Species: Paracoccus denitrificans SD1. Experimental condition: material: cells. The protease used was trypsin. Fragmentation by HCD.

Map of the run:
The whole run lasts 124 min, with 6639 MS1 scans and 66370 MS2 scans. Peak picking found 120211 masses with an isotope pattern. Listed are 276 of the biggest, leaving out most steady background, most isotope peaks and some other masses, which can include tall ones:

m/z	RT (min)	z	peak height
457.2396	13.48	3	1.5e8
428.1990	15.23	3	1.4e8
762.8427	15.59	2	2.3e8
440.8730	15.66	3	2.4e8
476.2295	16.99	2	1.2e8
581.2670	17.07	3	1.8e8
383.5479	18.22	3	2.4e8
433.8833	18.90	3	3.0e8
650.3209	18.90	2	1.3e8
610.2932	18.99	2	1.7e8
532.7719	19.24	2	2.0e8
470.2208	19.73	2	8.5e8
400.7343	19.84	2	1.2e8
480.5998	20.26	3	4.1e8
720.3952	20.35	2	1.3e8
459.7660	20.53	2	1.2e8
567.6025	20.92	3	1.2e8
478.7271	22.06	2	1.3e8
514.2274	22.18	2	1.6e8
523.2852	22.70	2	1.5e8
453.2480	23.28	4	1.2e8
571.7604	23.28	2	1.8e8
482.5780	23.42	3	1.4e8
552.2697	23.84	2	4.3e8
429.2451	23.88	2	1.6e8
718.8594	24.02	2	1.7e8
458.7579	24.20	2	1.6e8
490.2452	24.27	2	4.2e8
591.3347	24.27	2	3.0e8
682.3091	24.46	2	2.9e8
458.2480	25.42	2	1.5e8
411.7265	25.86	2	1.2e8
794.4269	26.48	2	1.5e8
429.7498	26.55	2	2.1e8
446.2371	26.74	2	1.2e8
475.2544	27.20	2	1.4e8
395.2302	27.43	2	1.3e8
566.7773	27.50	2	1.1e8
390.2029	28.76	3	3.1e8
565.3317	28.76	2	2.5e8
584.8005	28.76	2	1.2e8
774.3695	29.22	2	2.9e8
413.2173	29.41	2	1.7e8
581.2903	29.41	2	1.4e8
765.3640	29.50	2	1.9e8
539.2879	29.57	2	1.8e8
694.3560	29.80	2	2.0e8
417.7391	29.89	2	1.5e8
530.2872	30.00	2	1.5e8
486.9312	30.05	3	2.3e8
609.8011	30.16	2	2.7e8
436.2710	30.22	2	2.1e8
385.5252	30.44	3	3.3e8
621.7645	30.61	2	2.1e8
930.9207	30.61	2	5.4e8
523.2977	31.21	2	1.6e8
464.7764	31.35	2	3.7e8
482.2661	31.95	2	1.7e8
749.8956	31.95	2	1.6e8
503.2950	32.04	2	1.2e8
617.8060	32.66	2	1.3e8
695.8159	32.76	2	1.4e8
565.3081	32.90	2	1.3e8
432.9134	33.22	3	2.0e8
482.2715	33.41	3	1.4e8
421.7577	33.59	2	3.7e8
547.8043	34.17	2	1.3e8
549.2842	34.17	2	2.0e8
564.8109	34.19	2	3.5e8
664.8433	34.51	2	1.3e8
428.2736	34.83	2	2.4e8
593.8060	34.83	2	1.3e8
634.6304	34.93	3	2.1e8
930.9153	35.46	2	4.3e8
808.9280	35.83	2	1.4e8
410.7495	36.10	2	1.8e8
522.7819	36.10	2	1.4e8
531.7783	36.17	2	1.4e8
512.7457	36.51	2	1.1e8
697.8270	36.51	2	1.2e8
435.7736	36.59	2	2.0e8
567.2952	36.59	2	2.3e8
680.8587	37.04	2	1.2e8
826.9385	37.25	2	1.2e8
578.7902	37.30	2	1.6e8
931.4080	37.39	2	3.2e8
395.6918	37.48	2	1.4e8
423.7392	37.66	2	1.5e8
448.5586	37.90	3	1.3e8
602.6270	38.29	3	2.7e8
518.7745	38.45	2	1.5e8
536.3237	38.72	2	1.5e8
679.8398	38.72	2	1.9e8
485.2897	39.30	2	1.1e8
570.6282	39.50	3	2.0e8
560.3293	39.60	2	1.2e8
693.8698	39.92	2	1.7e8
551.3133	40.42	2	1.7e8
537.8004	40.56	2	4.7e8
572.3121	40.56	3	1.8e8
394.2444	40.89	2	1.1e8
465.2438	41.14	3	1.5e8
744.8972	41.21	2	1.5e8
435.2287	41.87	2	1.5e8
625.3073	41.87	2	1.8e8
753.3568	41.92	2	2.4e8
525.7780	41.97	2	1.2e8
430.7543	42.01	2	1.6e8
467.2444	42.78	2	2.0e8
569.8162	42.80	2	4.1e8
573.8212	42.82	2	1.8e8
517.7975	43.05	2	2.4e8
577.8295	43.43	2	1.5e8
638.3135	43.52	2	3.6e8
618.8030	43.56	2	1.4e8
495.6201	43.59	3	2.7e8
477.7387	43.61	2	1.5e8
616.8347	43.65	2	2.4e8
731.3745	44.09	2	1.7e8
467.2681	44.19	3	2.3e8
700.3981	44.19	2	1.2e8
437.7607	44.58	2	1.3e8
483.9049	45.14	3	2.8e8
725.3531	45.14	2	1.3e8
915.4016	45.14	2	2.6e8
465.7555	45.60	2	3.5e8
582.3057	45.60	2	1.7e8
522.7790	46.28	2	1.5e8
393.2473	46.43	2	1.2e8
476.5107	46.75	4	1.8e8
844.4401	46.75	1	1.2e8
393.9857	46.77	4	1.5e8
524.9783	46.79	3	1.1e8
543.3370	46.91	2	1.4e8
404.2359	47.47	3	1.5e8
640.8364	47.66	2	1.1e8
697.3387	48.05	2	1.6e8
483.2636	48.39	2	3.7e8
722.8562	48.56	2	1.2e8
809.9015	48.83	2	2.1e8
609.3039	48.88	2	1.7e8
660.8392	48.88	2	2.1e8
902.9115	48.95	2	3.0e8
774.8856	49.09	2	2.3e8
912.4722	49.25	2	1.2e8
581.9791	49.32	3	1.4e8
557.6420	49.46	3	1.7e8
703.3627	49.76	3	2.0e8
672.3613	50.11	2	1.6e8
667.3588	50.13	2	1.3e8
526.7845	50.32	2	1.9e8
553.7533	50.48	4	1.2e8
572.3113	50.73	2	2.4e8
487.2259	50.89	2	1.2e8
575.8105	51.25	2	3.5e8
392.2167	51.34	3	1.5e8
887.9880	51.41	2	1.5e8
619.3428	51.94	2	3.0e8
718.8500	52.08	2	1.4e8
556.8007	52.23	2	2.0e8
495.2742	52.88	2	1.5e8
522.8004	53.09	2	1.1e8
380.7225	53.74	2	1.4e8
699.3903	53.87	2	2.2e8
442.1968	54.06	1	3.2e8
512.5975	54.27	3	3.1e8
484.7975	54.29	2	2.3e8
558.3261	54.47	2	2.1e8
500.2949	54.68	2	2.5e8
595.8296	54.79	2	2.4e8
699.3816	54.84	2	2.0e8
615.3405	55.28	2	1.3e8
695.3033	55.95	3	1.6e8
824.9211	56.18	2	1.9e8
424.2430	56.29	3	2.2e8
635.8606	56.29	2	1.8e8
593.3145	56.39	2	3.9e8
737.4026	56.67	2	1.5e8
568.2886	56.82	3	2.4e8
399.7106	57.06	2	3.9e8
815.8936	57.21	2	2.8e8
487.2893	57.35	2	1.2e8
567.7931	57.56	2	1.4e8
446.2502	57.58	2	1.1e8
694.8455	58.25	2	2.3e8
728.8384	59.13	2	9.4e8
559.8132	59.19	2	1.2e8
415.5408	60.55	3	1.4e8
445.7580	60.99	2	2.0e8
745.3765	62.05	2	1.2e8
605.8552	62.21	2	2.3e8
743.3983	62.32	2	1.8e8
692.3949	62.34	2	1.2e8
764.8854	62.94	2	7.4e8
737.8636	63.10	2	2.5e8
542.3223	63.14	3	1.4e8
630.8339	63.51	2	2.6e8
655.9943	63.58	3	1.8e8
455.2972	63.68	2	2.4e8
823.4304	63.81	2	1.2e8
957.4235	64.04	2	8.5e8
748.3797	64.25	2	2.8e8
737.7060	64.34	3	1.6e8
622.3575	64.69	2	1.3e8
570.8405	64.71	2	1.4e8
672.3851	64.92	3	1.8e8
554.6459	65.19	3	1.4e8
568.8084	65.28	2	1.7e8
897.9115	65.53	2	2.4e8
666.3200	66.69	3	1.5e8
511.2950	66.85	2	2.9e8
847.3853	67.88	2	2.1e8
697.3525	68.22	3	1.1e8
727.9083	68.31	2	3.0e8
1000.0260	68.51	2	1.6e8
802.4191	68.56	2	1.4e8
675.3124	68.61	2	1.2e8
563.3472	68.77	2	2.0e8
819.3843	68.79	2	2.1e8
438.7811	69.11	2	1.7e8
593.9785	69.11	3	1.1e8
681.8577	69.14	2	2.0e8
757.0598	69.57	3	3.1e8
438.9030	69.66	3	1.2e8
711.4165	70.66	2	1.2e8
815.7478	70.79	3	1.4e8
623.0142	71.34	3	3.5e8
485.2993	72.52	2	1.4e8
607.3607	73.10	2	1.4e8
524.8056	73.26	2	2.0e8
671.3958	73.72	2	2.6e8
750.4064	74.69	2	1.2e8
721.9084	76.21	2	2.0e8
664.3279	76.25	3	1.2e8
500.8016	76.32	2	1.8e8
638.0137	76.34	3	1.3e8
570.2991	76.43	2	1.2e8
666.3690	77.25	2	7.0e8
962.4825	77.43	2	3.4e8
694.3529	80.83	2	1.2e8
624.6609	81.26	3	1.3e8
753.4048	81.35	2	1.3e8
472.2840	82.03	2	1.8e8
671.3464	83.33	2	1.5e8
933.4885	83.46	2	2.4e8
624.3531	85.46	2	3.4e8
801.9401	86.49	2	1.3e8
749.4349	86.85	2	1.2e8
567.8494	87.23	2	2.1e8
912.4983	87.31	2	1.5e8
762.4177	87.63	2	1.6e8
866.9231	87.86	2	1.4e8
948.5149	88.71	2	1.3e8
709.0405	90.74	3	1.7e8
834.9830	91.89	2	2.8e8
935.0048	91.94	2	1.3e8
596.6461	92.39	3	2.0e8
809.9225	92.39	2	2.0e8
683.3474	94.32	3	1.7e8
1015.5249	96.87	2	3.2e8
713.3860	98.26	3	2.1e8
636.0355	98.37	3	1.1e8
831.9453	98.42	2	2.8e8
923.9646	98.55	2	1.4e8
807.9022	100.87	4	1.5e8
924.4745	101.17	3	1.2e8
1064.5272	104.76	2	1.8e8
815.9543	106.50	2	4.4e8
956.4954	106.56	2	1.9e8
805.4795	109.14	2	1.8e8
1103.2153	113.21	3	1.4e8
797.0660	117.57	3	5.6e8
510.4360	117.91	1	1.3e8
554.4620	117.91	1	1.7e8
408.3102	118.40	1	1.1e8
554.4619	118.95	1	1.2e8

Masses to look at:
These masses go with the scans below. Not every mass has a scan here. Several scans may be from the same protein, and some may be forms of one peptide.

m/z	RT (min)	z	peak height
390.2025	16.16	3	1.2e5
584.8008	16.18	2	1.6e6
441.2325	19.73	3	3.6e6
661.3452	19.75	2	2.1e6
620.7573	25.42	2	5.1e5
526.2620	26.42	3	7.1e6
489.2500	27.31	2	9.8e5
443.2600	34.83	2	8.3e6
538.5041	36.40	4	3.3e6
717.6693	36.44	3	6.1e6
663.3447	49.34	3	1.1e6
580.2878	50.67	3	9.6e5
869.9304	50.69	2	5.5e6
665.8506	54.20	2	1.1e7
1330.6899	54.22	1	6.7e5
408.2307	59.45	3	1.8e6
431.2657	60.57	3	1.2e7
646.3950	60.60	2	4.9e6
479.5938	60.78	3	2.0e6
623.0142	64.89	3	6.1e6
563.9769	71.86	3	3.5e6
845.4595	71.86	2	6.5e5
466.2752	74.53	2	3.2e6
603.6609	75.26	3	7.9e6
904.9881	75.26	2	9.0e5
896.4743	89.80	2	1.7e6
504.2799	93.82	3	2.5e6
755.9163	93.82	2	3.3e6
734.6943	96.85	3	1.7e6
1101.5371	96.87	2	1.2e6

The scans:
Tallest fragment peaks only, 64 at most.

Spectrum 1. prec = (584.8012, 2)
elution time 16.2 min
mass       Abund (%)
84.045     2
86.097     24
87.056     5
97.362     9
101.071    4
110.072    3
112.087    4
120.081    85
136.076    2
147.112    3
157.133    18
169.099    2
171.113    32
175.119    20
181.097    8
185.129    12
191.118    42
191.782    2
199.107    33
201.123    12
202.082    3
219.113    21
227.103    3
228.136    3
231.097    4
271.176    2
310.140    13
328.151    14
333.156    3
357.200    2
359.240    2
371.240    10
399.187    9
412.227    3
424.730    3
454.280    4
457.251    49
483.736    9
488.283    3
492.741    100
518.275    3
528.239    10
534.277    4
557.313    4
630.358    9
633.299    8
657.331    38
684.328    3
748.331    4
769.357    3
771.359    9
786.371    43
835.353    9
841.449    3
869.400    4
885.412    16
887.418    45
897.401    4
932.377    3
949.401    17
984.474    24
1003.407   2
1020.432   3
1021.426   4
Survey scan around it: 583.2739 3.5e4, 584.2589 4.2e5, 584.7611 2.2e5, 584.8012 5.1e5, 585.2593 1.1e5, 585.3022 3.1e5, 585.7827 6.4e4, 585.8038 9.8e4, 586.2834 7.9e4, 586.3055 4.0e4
Matches: {"LAPTEAEPQGR": 0.99}
Protein: histidine kinase (Pden_4130, A1B9K0)
Fragment ions:
mz,ion
492.74,y9++
457.25,y4+
887.42,y8+
786.37,y7+
657.33,y6+
199.11,internal-PT
171.11,internal-PT-CO
984.47,y9+
86.10,imm L/I
175.12,y1+
157.13,a2+
328.15,internal-PTE
310.14,internal-PTE-H2O
185.13,b2+
399.19,internal-APTE
483.74,y9-H2O++
181.10,internal-PT-H2O
101.07,imm Q
112.09,imm R-NH3
231.10,internal-TE
227.10,internal-EP
169.10,internal-AP
84.05,imm E-H2O

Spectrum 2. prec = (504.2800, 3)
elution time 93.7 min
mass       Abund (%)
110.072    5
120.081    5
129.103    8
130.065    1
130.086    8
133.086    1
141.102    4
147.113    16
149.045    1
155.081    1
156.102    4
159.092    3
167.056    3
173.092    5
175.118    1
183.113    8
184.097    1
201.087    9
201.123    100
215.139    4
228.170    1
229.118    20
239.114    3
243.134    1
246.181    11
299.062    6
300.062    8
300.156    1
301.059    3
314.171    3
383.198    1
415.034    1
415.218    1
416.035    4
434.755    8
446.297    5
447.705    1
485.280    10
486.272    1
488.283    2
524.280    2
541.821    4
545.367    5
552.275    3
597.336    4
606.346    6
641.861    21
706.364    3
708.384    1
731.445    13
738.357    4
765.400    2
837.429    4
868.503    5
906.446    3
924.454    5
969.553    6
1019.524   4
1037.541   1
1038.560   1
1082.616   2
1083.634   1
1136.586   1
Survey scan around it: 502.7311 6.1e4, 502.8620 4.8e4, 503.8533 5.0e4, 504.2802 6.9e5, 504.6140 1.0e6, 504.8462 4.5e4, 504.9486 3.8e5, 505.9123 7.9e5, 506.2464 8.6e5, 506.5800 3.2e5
Matches: {"DLAEITHWVSIVK": 0.99}
Protein: DNA polymerase III subunit gamma/tau (dnaX, A1B872)
Fragment ions:
mz,ion
201.12,a2+
641.86,y11++
229.12,b2+
147.11,y1+
731.45,y6+
246.18,y2+
485.28,y8++
201.09,internal-AE
130.09,y1-NH3+
129.10,y1-H2O+
434.76,y7++
969.55,y8+
606.35,y10++
110.07,imm H
173.09,internal-AE-CO
545.37,y5+
868.50,y7+
446.30,y4+
215.14,y4-NH3++
541.82,y9++
597.34,y10-H2O++
239.11,internal-TH
314.17,internal-LAE
159.09,imm W
228.17,y2-H2O+
415.22,internal-AEIT
486.27,internal-WVSI
243.13,internal-EI
300.16,b3+

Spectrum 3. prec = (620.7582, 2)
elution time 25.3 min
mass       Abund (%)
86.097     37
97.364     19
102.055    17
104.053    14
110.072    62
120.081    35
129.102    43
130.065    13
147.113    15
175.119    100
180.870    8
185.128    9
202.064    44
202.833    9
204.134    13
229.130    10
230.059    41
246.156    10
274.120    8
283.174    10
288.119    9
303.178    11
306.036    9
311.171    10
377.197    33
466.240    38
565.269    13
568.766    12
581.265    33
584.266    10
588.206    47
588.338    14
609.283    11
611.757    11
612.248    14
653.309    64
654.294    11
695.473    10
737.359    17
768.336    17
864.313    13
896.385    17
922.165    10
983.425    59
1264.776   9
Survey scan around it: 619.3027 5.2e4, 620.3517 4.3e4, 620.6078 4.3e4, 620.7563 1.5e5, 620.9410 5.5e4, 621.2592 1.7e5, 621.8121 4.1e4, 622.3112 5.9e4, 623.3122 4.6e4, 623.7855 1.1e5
Matches: not identified

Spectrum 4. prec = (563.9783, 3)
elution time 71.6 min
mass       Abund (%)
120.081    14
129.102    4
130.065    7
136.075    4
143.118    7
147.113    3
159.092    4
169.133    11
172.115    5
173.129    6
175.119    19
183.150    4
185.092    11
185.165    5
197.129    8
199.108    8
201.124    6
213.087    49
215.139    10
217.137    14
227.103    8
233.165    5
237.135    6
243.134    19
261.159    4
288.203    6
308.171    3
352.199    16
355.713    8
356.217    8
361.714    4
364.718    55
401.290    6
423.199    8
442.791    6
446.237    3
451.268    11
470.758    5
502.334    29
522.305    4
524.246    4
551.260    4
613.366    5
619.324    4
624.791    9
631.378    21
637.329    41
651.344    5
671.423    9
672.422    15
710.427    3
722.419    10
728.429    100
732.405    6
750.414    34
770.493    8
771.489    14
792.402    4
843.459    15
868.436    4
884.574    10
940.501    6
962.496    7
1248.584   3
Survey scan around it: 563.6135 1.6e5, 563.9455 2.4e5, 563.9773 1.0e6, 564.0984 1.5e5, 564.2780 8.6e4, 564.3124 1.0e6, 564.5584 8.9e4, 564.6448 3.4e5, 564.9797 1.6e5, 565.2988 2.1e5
Matches: {"LTHVADLPDPETLIR": 0.99}
Protein: DNA polymerase III subunit gamma/tau (dnaX, A1B872)
Fragment ions:
mz,ion
728.43,y6+
364.72,y6++
213.09,internal-PD
637.33,b6+
750.41,b7+
502.33,y4+
631.38,y5+
175.12,y1+
352.20,b3+
843.46,y7+
451.27,b4+
185.09,internal-PD-CO
722.42,a7+
215.14,b2+
227.10,internal-PE
199.11,internal-PE-CO
197.13,b2-H2O+
355.71,y6-H2O++
423.20,internal-HVAD
962.50,b9+
401.29,y3+
732.41,b7-H2O+
940.50,y8+
288.20,y2+
237.14,internal-HV
613.37,y5-H2O+
470.76,y8++
522.31,b5+
619.32,b6-H2O+
710.43,y6-H2O+
308.17,internal-HVA

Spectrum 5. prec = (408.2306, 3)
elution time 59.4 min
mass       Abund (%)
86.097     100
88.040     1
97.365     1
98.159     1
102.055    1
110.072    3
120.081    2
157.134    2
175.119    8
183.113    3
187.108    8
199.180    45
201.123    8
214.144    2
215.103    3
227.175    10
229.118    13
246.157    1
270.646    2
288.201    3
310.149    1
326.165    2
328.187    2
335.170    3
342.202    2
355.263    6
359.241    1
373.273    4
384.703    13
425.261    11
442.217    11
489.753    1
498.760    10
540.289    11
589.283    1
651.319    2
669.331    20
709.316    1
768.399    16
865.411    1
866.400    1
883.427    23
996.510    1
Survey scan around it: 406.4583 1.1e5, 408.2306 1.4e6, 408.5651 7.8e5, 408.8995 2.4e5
Matches: {"LLLDVEDHLR": 0.99}
Protein: DNA polymerase III subunit gamma/tau (dnaX, A1B872)
Fragment ions:
mz,ion
86.10,imm L/I
199.18,a2+
883.43,y7+
669.33,y5+
768.40,y6+
229.12,internal-LD
384.70,y6++
442.22,y7++
540.29,y4+
425.26,y3+
498.76,y8++
227.18,b2+
201.12,internal-LD-CO
175.12,y1+
187.11,internal-DV-CO
288.20,y2+
110.07,imm H
215.10,internal-DV
335.17,y5++
342.20,internal-LLD
270.65,y4++
651.32,y5-H2O+
326.17,y5-H2O++
328.19,internal-LDV
996.51,y8+
102.06,imm E
865.41,y7-H2O+
489.75,y8-H2O++
866.40,y7-NH3+
88.04,imm D

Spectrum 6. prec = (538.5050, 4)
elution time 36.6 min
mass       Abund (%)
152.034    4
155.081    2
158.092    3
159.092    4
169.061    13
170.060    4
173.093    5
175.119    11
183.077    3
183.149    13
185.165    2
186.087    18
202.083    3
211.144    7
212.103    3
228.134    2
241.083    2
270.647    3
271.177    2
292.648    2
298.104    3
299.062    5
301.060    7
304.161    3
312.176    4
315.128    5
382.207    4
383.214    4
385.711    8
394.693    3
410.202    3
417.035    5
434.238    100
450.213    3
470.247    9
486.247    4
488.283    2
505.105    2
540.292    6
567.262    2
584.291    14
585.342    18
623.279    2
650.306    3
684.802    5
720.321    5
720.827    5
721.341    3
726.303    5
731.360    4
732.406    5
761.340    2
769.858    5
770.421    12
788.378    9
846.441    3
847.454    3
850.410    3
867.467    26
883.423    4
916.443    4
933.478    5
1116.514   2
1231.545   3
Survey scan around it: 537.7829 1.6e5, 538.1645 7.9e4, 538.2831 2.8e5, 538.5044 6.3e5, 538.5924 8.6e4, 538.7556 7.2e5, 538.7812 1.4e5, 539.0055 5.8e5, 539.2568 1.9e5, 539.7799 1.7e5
Matches: {"GQEAGGIVAHDAEQGFNSAHR": 0.99}
Protein: Amidophosphoribosyltransferase (purF, A1B911)
Fragment ions:
mz,ion
186.09,b2+
584.29,y5+
169.06,b2-NH3+
175.12,y1+
470.25,y4+
788.38,y7+
684.80,y12++
769.86,y14++
720.83,y13++ isotope
720.32,y13++
315.13,b3+
883.42,y17++
731.36,y6+
383.21,y3+
312.18,y2+
916.44,y8+
158.09,a2+
298.10,b3-NH3+
1231.55,y11+
394.69,y7++
450.21,y8-NH3++
567.26,y5-NH3+
292.65,y5++
1116.51,y10+
761.34,y14-NH3++
228.13,internal-GGI
Probable second peptide in the scan: AASNFPAIER, charge 2, m/z 538.28; its peaks: y2+ 304.16, y4+ 488.28, y6+ 732.41, y7+ 846.44, y8+ 933.48

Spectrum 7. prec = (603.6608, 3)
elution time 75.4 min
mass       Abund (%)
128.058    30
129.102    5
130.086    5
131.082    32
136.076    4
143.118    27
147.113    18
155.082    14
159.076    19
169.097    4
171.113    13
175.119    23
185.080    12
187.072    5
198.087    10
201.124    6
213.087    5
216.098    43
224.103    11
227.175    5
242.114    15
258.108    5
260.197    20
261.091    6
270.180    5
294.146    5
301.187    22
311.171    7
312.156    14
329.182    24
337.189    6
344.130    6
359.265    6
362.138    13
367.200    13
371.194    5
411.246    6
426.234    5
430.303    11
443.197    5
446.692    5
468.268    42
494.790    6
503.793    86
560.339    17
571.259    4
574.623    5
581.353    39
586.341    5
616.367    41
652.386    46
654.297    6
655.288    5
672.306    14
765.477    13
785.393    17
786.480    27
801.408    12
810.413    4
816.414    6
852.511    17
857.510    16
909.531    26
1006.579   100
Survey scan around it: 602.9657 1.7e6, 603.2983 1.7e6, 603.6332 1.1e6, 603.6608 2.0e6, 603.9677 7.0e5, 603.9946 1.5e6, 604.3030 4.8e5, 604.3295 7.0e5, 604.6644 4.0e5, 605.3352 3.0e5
Matches: {"QSLMETLPGSLAIGHVR": 0.99}
Protein: Amidophosphoribosyltransferase (purF, A1B911)
Fragment ions:
mz,ion
1006.58,y10+
503.79,y10++
652.39,y6+
216.10,b2+
468.27,y4+
581.35,y5+
143.12,internal-IG-CO
909.53,y9+
329.18,b3+
175.12,y1+
301.19,a3+
560.34,y11++
785.39,b7-H2O+
852.51,y8+
242.11,internal-PGS
312.16,b3-NH3+
155.08,internal-PG
672.31,b6-H2O+
765.48,y7+
171.11,internal-IG
362.14,internal-MET
224.10,internal-PGS-H2O
198.09,b2-H2O+
311.17,b3-H2O+
201.12,internal-SL
261.09,internal-ME
494.79,y10-H2O++
344.13,internal-MET-H2O
411.25,y3+
443.20,b4-NH3+
426.23,internal-PGSLA
571.26,b5-H2O+

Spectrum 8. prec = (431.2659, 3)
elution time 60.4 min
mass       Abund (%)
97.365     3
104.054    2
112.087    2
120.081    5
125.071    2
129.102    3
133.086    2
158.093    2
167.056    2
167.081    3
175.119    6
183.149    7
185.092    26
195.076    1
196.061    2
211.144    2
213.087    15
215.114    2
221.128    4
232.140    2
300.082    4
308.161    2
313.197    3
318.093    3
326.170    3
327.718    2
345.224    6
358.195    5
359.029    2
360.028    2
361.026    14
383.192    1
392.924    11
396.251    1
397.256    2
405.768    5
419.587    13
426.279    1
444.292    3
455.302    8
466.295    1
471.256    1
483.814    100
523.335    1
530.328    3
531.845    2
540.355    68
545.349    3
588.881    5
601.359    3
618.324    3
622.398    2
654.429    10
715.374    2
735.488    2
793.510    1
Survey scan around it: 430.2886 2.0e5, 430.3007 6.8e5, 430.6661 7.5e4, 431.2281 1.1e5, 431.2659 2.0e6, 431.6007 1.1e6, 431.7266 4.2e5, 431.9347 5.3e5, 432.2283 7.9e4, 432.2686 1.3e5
Matches: {"DPLGVRPLVLGR": 0.99}
Protein: Amidophosphoribosyltransferase (purF, A1B911)
Fragment ions:
mz,ion
483.81,y9++
540.36,y10++
185.09,a2+
213.09,b2+
392.92,y11+++
654.43,y6+
455.30,y8++
183.15,internal-PL-CO
175.12,y1+
345.22,y3+
588.88,y11++
405.77,y7++
313.20,internal-GVR
444.29,y4+
326.17,b3+
531.85,y10-NH3++
232.14,y2+
158.09,y1-NH3+
308.16,b3-H2O+
397.26,y7-NH3++
327.72,y6++
112.09,imm R-NH3
211.14,internal-PL
215.11,y2-NH3+
426.28,y4-H2O+
195.08,b2-H2O+
383.19,b4+
523.34,internal-PLGVR
793.51,y7-NH3+

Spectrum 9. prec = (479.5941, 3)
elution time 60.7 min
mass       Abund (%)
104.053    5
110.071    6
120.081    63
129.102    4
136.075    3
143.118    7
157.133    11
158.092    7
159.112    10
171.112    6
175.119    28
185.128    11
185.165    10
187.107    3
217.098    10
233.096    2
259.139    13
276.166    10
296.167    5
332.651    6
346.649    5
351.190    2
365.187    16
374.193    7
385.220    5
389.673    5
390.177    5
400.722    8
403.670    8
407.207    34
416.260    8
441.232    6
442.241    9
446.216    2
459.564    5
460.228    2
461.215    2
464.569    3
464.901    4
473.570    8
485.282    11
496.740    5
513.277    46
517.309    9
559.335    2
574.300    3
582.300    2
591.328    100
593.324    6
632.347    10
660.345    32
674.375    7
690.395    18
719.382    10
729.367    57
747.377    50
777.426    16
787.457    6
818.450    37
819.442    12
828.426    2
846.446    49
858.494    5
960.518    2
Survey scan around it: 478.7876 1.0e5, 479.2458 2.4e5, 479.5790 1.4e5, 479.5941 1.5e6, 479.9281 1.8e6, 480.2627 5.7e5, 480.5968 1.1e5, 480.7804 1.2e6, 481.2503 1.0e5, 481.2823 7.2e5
Matches: {"RVEGAFSVIAMTR": 0.99}
Protein: Amidophosphoribosyltransferase (purF, A1B911)
Fragment ions:
mz,ion
591.33,y5+
120.08,b2-NH3++
729.37,b7-H2O+
747.38,b7+
846.45,b8+
513.28,b5+
818.45,a8+
407.21,y3+
660.35,b6+
175.12,y1+
690.40,y6+
365.19,b7-H2O++
777.43,y7+
259.14,y2-NH3+
185.13,internal-IA
157.13,internal-IA-CO
485.28,a5+
719.38,a7+
276.17,y2+
632.35,a6+
159.11,internal-SV-CO
442.24,b4+
374.19,b7++
158.09,y1-NH3+
385.22,b3+
390.18,y3-NH3+
296.17,y5++
104.05,imm M
187.11,internal-SV
574.30,y5-NH3+
460.23,y4-H2O+
461.22,y4-NH3+
233.10,internal-MT
582.30,y11-H2O++

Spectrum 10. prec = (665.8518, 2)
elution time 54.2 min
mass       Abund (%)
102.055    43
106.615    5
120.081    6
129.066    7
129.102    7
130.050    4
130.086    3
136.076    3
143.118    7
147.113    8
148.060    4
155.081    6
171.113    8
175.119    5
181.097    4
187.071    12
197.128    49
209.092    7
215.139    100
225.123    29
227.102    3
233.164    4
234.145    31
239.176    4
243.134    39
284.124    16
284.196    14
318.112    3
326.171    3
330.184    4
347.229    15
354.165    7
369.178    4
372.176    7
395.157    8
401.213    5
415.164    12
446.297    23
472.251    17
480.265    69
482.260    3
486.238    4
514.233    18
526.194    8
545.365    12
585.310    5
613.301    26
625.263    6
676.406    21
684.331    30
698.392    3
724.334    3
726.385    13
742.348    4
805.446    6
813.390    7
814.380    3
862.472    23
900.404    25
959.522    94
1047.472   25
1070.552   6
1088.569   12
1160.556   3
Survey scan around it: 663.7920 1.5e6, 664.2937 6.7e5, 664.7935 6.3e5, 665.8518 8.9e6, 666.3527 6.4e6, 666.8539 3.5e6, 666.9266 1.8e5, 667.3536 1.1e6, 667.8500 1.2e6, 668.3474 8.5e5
Matches: {"EIEPGEMVVISK": 0.99}
Protein: Amidophosphoribosyltransferase (purF, A1B911)
Fragment ions:
mz,ion
215.14,a2+
959.52,y9+
480.27,y9++
102.06,a1+
243.13,b2+
234.15,y2+
225.12,b2-H2O+
613.30,internal-PGEMVV
862.47,y8+
446.30,y4+
676.41,y6+
514.23,internal-PGEMV
284.12,internal-EPG
347.23,y3+
1088.57,y10+
545.37,y5+
187.07,internal-GE
415.16,internal-PGEM
147.11,y1+
354.17,b3-H2O+
209.09,internal-EP-H2O
129.10,y1-H2O+
372.18,b3+
1070.55,y10-H2O+
155.08,internal-PG
805.45,y7+
330.18,internal-MVV
130.09,y1-NH3+
318.11,internal-GEM
227.10,internal-EP
Probable second peptide in the scan: GLIFSEPDAPER, charge 2, m/z 665.84; its peaks: b2+ 171.11, y1+ 175.12, b3+ 284.20, y3+ 401.21, y4+ 472.25, y6+ 684.33, y8+ 900.40, y9+ 1047.47, y10+ 1160.56

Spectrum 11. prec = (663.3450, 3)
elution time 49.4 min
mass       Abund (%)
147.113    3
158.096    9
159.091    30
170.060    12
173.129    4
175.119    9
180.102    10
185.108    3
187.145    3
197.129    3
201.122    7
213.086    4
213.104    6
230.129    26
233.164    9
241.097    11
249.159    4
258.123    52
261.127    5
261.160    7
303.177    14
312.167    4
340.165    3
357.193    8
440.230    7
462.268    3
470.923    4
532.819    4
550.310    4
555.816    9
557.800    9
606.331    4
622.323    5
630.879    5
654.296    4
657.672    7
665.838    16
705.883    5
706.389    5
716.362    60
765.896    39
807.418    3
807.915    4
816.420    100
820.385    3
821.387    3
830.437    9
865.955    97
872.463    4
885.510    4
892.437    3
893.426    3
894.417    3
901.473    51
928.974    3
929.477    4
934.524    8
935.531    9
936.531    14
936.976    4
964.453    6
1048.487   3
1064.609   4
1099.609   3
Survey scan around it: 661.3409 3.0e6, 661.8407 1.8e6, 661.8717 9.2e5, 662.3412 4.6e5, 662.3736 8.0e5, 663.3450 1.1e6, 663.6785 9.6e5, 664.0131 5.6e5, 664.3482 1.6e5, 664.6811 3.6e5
Matches: {"WAVTVTSEAGRPTISEQR": 0.99}
Protein: DNA polymerase III subunit gamma/tau (dnaX, A1B872)
Fragment ions:
mz,ion
816.42,y15++
865.96,y16++
716.36,y13++
258.12,b2+
901.47,y17++
765.90,y14++
159.09,imm W
230.13,a2+
665.84,y12++
303.18,y2+
175.12,y1+
557.80,y10++
830.44,y7+
357.19,b3+
657.67,precursor-NH3+++
201.12,internal-VT
440.23,b4-H2O+
622.32,y11++
173.13,internal-VT-CO
807.92,y15-H2O++ isotope
807.42,y15-H2O++

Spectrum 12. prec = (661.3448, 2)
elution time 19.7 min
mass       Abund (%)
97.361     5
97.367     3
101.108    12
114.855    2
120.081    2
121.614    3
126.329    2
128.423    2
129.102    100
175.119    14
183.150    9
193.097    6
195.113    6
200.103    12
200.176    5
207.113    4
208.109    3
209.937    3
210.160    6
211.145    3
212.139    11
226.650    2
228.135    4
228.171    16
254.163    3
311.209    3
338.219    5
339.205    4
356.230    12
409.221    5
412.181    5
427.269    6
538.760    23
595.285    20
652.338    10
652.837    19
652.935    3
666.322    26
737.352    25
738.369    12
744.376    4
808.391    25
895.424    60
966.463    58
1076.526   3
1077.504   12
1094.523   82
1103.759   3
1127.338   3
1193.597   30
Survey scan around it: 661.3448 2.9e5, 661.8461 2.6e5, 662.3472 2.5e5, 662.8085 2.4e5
Matches: {"KVQASAAAGEFSR": 0.99}
Protein: DNA polymerase III subunit gamma/tau (dnaX, A1B872)
Fragment ions:
mz,ion
1094.52,y11+
895.42,y9+
966.46,y10+
1193.60,y12+
666.32,y6+
808.39,y8+
737.35,y7+
538.76,y11-H2O++
595.29,y5+
652.84,precursor-NH3++
228.17,b2+
175.12,y1+
200.10,internal-QA
356.23,b3+
1077.50,y11-NH3+
101.11,a1+
652.34,precursor-H2O++
210.16,b2-H2O+
427.27,b4+
338.22,b3-H2O+
409.22,y3+
200.18,a2+
228.14,internal-VQ
339.21,b3-NH3+
1076.53,y11-H2O+
211.15,b2-NH3+
120.08,imm F

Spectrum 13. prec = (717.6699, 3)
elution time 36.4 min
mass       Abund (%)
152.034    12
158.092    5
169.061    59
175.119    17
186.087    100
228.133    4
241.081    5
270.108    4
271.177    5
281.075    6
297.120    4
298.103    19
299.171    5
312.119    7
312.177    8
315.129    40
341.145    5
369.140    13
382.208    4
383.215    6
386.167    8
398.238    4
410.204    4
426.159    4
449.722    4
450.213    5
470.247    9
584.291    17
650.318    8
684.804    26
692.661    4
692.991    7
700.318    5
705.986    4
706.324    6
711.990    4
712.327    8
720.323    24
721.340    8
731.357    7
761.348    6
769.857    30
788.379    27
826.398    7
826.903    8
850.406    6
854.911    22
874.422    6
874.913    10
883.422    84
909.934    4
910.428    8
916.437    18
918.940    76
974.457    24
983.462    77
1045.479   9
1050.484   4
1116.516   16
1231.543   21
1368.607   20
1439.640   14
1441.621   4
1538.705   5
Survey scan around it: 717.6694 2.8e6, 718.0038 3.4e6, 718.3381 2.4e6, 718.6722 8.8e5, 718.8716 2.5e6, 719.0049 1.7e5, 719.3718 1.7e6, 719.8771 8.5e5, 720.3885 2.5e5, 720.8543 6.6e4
Same neutral mass as scan 6, at another charge and at about the same time. The peaks in common include scan 6's y7+, y8+, y10+, y11+, y12++, y13++, y14++ and y17++.
Matches: {"GQEAGGIVAHDAEQGFNSAHR": 0.99}
Protein: Amidophosphoribosyltransferase (purF, A1B911)
Fragment ions:
mz,ion
186.09,b2+
883.42,y17++
983.46,y19++
918.94,y18++
169.06,b2-NH3+
315.13,b3+
769.86,y14++
788.38,y7+
684.80,y12++
720.32,y13++
974.46,y19-H2O++
854.91,y16++
1231.54,y11+
1368.61,y12+
298.10,b3-NH3+
916.44,y8+
584.29,y5+
175.12,y1+
1116.52,y10+
1439.64,y13+
369.14,b4-NH3+
874.91,y17-NH3++
1045.48,y9+
470.25,y4+
386.17,b4+
712.33,precursor-NH3+++ isotope
826.90,y15++ isotope
910.43,y18-NH3++
312.18,y2+
731.36,y6+
826.40,y15++
761.35,y14-NH3++
383.22,y3+
874.42,y17-H2O++
299.17,internal-AGGI
158.09,a2+
450.21,y8-NH3++
1538.71,y14+
297.12,b3-H2O+
711.99,precursor-NH3+++
228.13,internal-GGI
909.93,y18-H2O++
449.72,y8-H2O++
426.16,b5-NH3+

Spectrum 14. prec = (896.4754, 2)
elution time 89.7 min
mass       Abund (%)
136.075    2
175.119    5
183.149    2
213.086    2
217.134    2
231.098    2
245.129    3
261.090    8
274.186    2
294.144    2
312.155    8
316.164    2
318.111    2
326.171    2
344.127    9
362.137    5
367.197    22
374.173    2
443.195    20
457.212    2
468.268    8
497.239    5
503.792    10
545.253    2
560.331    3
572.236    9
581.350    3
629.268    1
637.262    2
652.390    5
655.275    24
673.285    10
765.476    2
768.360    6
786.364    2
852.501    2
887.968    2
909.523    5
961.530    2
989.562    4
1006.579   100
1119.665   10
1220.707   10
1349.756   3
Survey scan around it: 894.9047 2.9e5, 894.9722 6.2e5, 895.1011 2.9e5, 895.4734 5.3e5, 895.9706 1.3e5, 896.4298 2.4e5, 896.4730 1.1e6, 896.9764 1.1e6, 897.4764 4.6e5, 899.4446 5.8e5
Compared with scan 7, this peptide measures about 17.02 Da lighter. The peaks in common include scan 7's y5+, y6+, y7+, y8+, y9+, y10+, y10++ and y11++. Moved by the same mass: scan 7's b3+ to 312.16.
Matches: {"[-17.0265]-QSLMETLPGSLAIGHVR": 0.99}
Protein: Amidophosphoribosyltransferase (purF, A1B911)
Fragment ions:
mz,ion
1006.58,y10+
655.28,b6-H2O+
443.20,b4+
503.79,y10++
1220.71,y12+
1119.67,y11+
673.29,b6+
344.13,internal-MET-H2O
572.24,b5+
468.27,y4+
312.16,b3+
261.09,internal-ME
768.36,b7-H2O+
909.52,y9+
652.39,y6+
362.14,internal-MET
175.12,y1+
989.56,y10-NH3+
1349.76,y13+
560.33,y11++
581.35,y5+
213.09,internal-ET-H2O
231.10,internal-ET
294.14,b3-H2O+
786.36,b7+
852.50,y8+
887.97,precursor-NH3++
274.19,y2+
765.48,y7+
374.17,internal-LME

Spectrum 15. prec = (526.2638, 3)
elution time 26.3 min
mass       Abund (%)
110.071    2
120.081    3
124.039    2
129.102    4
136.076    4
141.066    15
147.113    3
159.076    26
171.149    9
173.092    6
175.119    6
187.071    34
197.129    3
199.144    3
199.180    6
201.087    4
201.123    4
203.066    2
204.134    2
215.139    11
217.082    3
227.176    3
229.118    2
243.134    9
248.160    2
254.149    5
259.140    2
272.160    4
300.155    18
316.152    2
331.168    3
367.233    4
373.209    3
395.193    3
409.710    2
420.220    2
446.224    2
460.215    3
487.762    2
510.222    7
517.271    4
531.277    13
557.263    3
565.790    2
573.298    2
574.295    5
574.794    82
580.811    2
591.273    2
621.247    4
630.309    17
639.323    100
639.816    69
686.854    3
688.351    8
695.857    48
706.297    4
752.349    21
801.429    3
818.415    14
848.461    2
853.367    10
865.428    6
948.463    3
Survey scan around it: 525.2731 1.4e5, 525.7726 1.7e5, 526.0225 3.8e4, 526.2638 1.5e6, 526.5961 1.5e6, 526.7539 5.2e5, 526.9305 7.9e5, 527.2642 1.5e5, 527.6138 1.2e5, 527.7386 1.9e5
Matches: {"GEIESSRPFGPSTGR": 0.99}
Protein: Amidophosphoribosyltransferase (purF, A1B911)
Fragment ions:
mz,ion
574.79,y11++
695.86,y13++
187.07,b2+
159.08,a2+
300.16,b3+
630.31,y12-H2O++
818.42,y8+
531.28,y10++
215.14,internal-EI-CO
243.13,internal-EI
175.12,y1+
574.30,y6+
517.27,y5+
272.16,a3+
120.08,imm F
686.85,y13-H2O++
460.22,internal-ESSR
217.08,internal-ES
557.26,y6-NH3+
565.79,y11-H2O++
259.14,y5++
420.22,y4+
487.76,y9++
409.71,y8++
Probable second peptide in the scan: ADLLEDM[+15.9949]TK, charge 2, m/z 526.25; its peaks: y1+ 147.11, y2+ 248.16, y3+ 395.19, y4+ 510.22, y6+ 752.35, y7+ 865.43

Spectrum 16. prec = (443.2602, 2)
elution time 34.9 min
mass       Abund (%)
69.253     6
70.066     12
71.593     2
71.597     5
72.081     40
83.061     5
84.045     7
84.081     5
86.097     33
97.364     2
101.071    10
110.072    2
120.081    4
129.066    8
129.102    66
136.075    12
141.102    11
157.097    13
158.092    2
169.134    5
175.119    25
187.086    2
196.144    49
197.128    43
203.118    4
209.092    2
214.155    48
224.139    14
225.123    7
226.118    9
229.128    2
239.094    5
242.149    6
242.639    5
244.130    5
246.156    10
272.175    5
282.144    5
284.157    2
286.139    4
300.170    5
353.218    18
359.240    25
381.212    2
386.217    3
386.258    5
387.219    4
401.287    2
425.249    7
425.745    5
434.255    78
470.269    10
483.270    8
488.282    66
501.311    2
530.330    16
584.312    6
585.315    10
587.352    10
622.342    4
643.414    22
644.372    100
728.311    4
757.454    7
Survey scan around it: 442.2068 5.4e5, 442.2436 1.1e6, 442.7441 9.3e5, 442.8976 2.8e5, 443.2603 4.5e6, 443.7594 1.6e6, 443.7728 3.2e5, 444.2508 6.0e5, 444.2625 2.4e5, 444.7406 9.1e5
Matches: {"QIGVELAR": 0.99}
Protein: Amidophosphoribosyltransferase (purF, A1B911)
Fragment ions:
mz,ion
644.37,y6+
434.26,precursor-H2O++
129.10,internal-GV-CO
488.28,y4+
214.16,a2+
72.08,imm V
86.10,imm L/I
359.24,y3+
175.12,y1+
224.14,b2-H2O+
157.10,internal-GV
246.16,y2+
470.27,y4-H2O+
101.07,a1+
587.35,y5+
84.05,imm E-H2O
757.45,y7+
225.12,b2-NH3+
242.15,b2+
282.14,b3-NH3+
286.14,internal-GVE
381.21,b4-NH3+
158.09,y1-NH3+
229.13,y2-NH3+

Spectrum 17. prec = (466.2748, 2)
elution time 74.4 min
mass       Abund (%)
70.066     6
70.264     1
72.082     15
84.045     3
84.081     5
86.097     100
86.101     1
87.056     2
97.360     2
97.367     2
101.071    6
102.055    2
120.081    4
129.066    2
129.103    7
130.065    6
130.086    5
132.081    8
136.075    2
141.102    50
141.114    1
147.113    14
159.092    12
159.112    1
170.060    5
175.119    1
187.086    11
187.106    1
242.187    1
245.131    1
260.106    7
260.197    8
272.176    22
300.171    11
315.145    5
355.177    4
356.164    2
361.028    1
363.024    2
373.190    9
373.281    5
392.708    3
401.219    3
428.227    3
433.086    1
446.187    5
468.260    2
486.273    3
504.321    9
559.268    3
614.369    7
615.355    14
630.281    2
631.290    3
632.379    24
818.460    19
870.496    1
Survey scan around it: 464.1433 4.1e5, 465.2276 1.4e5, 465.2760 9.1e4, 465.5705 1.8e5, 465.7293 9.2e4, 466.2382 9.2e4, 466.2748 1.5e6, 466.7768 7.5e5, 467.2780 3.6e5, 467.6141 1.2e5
Matches: {"LWQMLLK": 0.99}
Protein: DNA polymerase III subunit gamma/tau (dnaX, A1B872)
Fragment ions:
mz,ion
86.10,imm L/I
632.38,y5+
272.18,a2+
818.46,y6+
615.36,y5-NH3+
147.11,y1+
159.09,imm W
300.17,b2+
373.19,internal-QML
504.32,y4+
260.20,y2+
260.11,internal-QM
129.10,y1-H2O+
101.07,imm Q
84.08,imm K-NH3
373.28,y3+
130.09,y1-NH3+
446.19,internal-WQM
315.15,internal-WQ
401.22,y6-NH3++
559.27,b4+
84.05,imm Q-NH3
486.27,internal-QMLL
428.23,b3+
245.13,internal-ML
242.19,y2-H2O+

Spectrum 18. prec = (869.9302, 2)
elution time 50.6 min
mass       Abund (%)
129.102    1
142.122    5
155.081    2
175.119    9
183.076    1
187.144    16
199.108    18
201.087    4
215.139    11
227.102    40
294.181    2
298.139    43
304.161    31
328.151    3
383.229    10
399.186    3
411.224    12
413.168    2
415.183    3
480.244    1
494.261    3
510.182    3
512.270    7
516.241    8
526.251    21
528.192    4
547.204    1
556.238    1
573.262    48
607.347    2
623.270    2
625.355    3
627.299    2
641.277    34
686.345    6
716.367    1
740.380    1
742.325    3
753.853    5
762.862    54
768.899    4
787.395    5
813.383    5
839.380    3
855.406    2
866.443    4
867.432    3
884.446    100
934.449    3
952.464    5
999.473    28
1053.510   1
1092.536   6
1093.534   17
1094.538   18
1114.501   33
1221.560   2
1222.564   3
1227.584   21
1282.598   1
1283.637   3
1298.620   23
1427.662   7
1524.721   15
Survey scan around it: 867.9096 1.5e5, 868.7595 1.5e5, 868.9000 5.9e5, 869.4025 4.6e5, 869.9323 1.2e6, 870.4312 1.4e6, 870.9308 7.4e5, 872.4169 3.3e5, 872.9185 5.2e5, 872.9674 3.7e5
Matches: {"ITPEALDDPTIGPDER": 0.99}
Protein: DNA polymerase III subunit gamma/tau (dnaX, A1B872)
Fragment ions:
mz,ion
884.45,y8+
762.86,y14++
573.26,y5+
298.14,internal-PEA
227.10,internal-PE
641.28,internal-PEALDD
1114.50,y10+
304.16,y2+
999.47,y9+
1298.62,y12+
1227.58,y11+
526.25,internal-PEALD
199.11,internal-TP
187.14,a2+
1524.72,y14+
411.22,internal-PEAL
215.14,b2+
175.12,y1+
516.24,y4+
512.27,b5+
1427.66,y13+
686.35,y6+
813.38,y15++
952.46,b9+
753.85,y14-H2O++
787.40,y7+
866.44,y8-H2O+
201.09,internal-EA
328.15,internal-TPE
415.18,internal-ALDD
625.36,b6+
399.19,internal-TPEA
494.26,b5-H2O+
934.45,b9-H2O+
155.08,internal-GP
607.35,b6-H2O+
294.18,b3-H2O+
855.41,b8+
556.24,y5-NH3+
1053.51,b10+
740.38,b7+
183.08,internal-EA-H2O

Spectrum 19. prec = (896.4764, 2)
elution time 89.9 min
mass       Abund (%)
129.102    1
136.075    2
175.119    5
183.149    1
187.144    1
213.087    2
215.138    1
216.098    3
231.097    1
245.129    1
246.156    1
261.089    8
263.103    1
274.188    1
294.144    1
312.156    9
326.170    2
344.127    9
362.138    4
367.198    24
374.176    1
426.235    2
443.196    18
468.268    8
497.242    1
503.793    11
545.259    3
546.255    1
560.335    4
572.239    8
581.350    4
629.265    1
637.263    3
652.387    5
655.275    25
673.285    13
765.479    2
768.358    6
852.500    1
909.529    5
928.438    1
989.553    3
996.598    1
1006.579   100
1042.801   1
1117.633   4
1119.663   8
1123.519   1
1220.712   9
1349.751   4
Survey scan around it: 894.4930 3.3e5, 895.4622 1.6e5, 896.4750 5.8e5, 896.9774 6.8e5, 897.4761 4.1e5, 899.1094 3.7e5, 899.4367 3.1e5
The same precursor as scan 14 and at about the same time. Recurring here: that scan's y8+, y9+, y10+, y10++, y11+, y11++, y12+ and y13+.
Matches: {"[-17.0265]-QSLMETLPGSLAIGHVR": 0.99}
Protein: Amidophosphoribosyltransferase (purF, A1B911)
Fragment ions:
mz,ion
1006.58,y10+
655.28,b6-H2O+
443.20,b4+
673.29,b6+
503.79,y10++
344.13,internal-MET-H2O
1220.71,y12+
312.16,b3+
261.09,internal-ME
1119.66,y11+
572.24,b5+
468.27,y4+
768.36,b7-H2O+
909.53,y9+
175.12,y1+
652.39,y6+
362.14,internal-MET
1349.75,y13+
560.34,y11++
581.35,y5+
989.55,y10-NH3+
765.48,y7+
426.24,internal-PGSLA
213.09,internal-ET-H2O
294.14,b3-H2O+
852.50,y8+
374.18,internal-LME
187.14,internal-TL-CO
231.10,internal-ET
274.19,y2+
215.14,internal-TL

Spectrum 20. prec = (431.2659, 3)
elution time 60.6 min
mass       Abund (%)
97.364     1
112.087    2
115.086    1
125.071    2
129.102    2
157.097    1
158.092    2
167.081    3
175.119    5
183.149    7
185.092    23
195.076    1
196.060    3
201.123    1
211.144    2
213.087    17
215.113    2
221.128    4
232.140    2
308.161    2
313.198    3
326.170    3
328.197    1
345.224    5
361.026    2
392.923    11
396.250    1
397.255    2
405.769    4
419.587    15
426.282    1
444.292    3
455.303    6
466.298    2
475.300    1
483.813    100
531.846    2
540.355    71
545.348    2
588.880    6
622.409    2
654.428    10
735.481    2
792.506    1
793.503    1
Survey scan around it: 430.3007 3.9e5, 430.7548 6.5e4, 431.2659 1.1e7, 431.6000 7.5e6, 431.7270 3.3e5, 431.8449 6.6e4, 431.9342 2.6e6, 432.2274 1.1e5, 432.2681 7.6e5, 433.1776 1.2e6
Same precursor as scan 8 and at about the same time. Recurring here: scan 8's y4+, y6+, y7++, y8++, y9++, y10++, y11++ and y11+++.
Matches: {"DPLGVRPLVLGR": 0.99}
Protein: Amidophosphoribosyltransferase (purF, A1B911)
Fragment ions:
mz,ion
483.81,y9++
540.36,y10++
185.09,a2+
213.09,b2+
392.92,y11+++
654.43,y6+
183.15,internal-PL-CO
455.30,y8++
588.88,y11++
345.22,y3+
175.12,y1+
405.77,y7++
326.17,b3+
313.20,internal-GVR
444.29,y4+
531.85,y10-NH3++
129.10,internal-GV-CO
232.14,y2+
215.11,y2-NH3+
158.09,y1-NH3+
211.14,internal-PL
112.09,imm R-NH3
308.16,b3-H2O+
397.26,y7-NH3++
195.08,b2-H2O+
157.10,internal-GV
793.50,y7-NH3+
426.28,y4-H2O+
328.20,y3-NH3+
475.30,y9-NH3++

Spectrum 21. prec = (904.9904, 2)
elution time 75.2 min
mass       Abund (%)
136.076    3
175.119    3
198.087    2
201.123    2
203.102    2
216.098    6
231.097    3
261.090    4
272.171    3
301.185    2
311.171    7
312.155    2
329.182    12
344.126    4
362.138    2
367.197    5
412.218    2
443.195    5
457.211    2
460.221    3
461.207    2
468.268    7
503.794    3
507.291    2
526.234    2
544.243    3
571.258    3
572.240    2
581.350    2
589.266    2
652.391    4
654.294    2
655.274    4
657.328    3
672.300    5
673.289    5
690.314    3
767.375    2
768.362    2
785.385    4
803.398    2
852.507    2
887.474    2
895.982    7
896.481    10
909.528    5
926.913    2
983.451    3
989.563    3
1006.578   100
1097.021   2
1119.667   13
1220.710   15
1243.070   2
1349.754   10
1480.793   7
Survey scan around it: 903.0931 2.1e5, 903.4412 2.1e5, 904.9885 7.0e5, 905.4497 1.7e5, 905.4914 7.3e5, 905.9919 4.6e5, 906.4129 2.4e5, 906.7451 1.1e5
The same neutral mass as scan 7, in a different charge state and at about the same time. Recurring here: scan 7's y1+, y4+, y5+, y6+, y8+, y9+, y10+ and y10++.
Matches: {"QSLMETLPGSLAIGHVR": 0.99}
Protein: Amidophosphoribosyltransferase (purF, A1B911)
Fragment ions:
mz,ion
1006.58,y10+
1220.71,y12+
1119.67,y11+
329.18,b3+
896.48,precursor-NH3++
1349.75,y13+
895.98,precursor-H2O++
311.17,b3-H2O+
1480.79,y14+
468.27,y4+
216.10,b2+
443.20,b4-NH3+
672.30,b6-H2O+
909.53,y9+
673.29,b6-NH3+
785.39,b7-H2O+
261.09,internal-ME
652.39,y6+
344.13,internal-MET-H2O
175.12,y1+
460.22,b4+
503.79,y10++
231.10,internal-ET
690.31,b6+
571.26,b5-H2O+
362.14,internal-MET
198.09,b2-H2O+
312.16,b3-NH3+
572.24,b5-NH3+
203.10,internal-ET-CO
589.27,b5+
201.12,internal-SL
581.35,y5+
803.40,b7+
301.19,a3+
461.21,internal-SLME
852.51,y8+

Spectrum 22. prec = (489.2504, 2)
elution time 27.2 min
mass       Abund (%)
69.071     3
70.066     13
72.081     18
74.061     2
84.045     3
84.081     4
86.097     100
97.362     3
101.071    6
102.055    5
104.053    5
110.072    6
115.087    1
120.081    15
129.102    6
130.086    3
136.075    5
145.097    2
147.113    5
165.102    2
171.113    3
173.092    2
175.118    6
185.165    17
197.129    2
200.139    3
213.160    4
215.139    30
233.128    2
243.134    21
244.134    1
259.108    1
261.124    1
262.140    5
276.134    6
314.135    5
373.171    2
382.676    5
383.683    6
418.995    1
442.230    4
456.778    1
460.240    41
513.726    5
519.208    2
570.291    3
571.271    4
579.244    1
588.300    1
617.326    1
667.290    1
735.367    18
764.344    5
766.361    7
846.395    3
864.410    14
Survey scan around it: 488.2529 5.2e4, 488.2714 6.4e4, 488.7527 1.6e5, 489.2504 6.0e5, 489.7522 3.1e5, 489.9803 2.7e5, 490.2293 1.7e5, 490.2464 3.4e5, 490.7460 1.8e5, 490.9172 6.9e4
Matches: {"IEFQPTDK": 0.99}
Protein: DNA polymerase III subunit gamma/tau (dnaX, A1B872)
Fragment ions:
mz,ion
86.10,imm L/I
460.24,y4+
215.14,a2+
243.13,b2+
735.37,y6+
120.08,imm F
864.41,y7+
70.07,imm P
276.13,internal-FQ
101.07,imm Q
129.10,y1-H2O+
147.11,y1+
102.06,imm E
314.14,internal-PTD
262.14,y2+
84.08,imm K-NH3
442.23,y4-H2O+
571.27,y5-NH3+
846.40,y7-H2O+
84.05,imm E-H2O
130.09,y1-NH3+
570.29,y5-H2O+
74.06,imm T
588.30,y5+

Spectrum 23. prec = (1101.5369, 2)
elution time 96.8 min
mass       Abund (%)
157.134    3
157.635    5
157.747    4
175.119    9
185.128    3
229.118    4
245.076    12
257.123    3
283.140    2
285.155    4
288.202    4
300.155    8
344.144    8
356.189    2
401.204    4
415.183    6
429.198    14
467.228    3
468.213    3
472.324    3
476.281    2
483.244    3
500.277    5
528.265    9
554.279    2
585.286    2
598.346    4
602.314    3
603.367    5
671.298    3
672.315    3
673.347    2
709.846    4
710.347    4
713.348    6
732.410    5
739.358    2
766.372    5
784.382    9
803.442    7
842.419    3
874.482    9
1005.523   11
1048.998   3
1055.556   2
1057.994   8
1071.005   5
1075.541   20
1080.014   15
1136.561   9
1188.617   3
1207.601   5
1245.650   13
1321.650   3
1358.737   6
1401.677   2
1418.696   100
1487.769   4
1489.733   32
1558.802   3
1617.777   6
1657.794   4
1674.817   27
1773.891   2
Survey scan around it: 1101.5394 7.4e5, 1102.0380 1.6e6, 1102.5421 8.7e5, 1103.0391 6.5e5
Matches: {"ALDEVGQAPNAMMAAEMAIIR": 0.99}
Protein: DNA polymerase III subunit gamma/tau (dnaX, A1B872)
Fragment ions:
mz,ion
1418.70,y13+
1489.73,y14+
1674.82,y16+
429.20,b4+
245.08,internal-DE
1005.52,y9+
175.12,y1+
784.38,b8+
874.48,y8+
1136.56,y10+
528.27,b5+
344.14,internal-DEV
300.16,b3+
803.44,y7+
713.35,b7+
1617.78,y15+
603.37,y5+
732.41,y6+
1207.60,y11+
766.37,b8-H2O+
288.20,y2+
401.20,a4+
285.16,internal-VGQ
1657.79,y16-NH3+
710.35,y13++ isotope
229.12,internal-LD
709.85,y13++
472.32,y4+
185.13,b2+
1321.65,y12+
157.13,a2+
257.12,internal-GQA
585.29,b6+
1401.68,y13-NH3+
283.14,internal-APN
1773.89,y17+

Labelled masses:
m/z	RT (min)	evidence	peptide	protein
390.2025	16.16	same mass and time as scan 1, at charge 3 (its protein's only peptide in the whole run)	LAPTEAEPQGR	histidine kinase (A1B9K0) (rests on one peptide)
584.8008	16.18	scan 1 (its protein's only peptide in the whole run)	LAPTEAEPQGR	histidine kinase (A1B9K0) (rests on one peptide)
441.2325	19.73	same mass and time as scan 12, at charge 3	KVQASAAAGEFSR	dnaX
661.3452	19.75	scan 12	KVQASAAAGEFSR	dnaX
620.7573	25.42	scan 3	unknown	-
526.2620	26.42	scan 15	GEIESSRPFGPSTGR	purF
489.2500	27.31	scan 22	IEFQPTDK	dnaX
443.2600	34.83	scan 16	QIGVELAR	purF
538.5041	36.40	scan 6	GQEAGGIVAHDAEQGFNSAHR	purF
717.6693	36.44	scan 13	GQEAGGIVAHDAEQGFNSAHR	purF
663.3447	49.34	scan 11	WAVTVTSEAGRPTISEQR	dnaX
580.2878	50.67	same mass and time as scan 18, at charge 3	ITPEALDDPTIGPDER	dnaX
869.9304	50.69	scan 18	ITPEALDDPTIGPDER	dnaX
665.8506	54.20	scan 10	EIEPGEMVVISK	purF
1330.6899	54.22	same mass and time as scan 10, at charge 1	EIEPGEMVVISK	purF
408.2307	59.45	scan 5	LLLDVEDHLR	dnaX
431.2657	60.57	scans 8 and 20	DPLGVRPLVLGR	purF
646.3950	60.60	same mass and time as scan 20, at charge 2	DPLGVRPLVLGR	purF
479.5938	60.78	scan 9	RVEGAFSVIAMTR	purF
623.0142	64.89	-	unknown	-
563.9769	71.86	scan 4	LTHVADLPDPETLIR	dnaX
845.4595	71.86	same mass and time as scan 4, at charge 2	LTHVADLPDPETLIR	dnaX
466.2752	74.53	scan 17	LWQMLLK	dnaX
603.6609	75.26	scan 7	QSLMETLPGSLAIGHVR	purF
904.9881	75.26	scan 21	QSLMETLPGSLAIGHVR	purF
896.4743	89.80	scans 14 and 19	[-17.0265]-QSLMETLPGSLAIGHVR	purF
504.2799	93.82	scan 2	DLAEITHWVSIVK	dnaX
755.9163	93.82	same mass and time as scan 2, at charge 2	DLAEITHWVSIVK	dnaX
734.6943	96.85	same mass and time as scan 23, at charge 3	ALDEVGQAPNAMMAAEMAIIR	dnaX
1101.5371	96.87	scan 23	ALDEVGQAPNAMMAAEMAIIR	dnaX

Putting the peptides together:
- Scans 2, 4, 5, 11, 12, 17, 18, 22 and 23: 9 peptides of DNA polymerase III subunit gamma/tau (dnaX, A1B872). These scans cover residues 294-322, 340-395, 456-465, 474-481 and 503-520 of its 592 residues.
- Scans 6, 7, 8, 9, 10, 13, 14, 15, 16, 19, 20 and 21: 7 peptides of Amidophosphoribosyltransferase (purF, A1B911). These scans cover residues 45-65, 76-92, 175-187, 195-206, 231-257 and 284-291 of its 499 residues.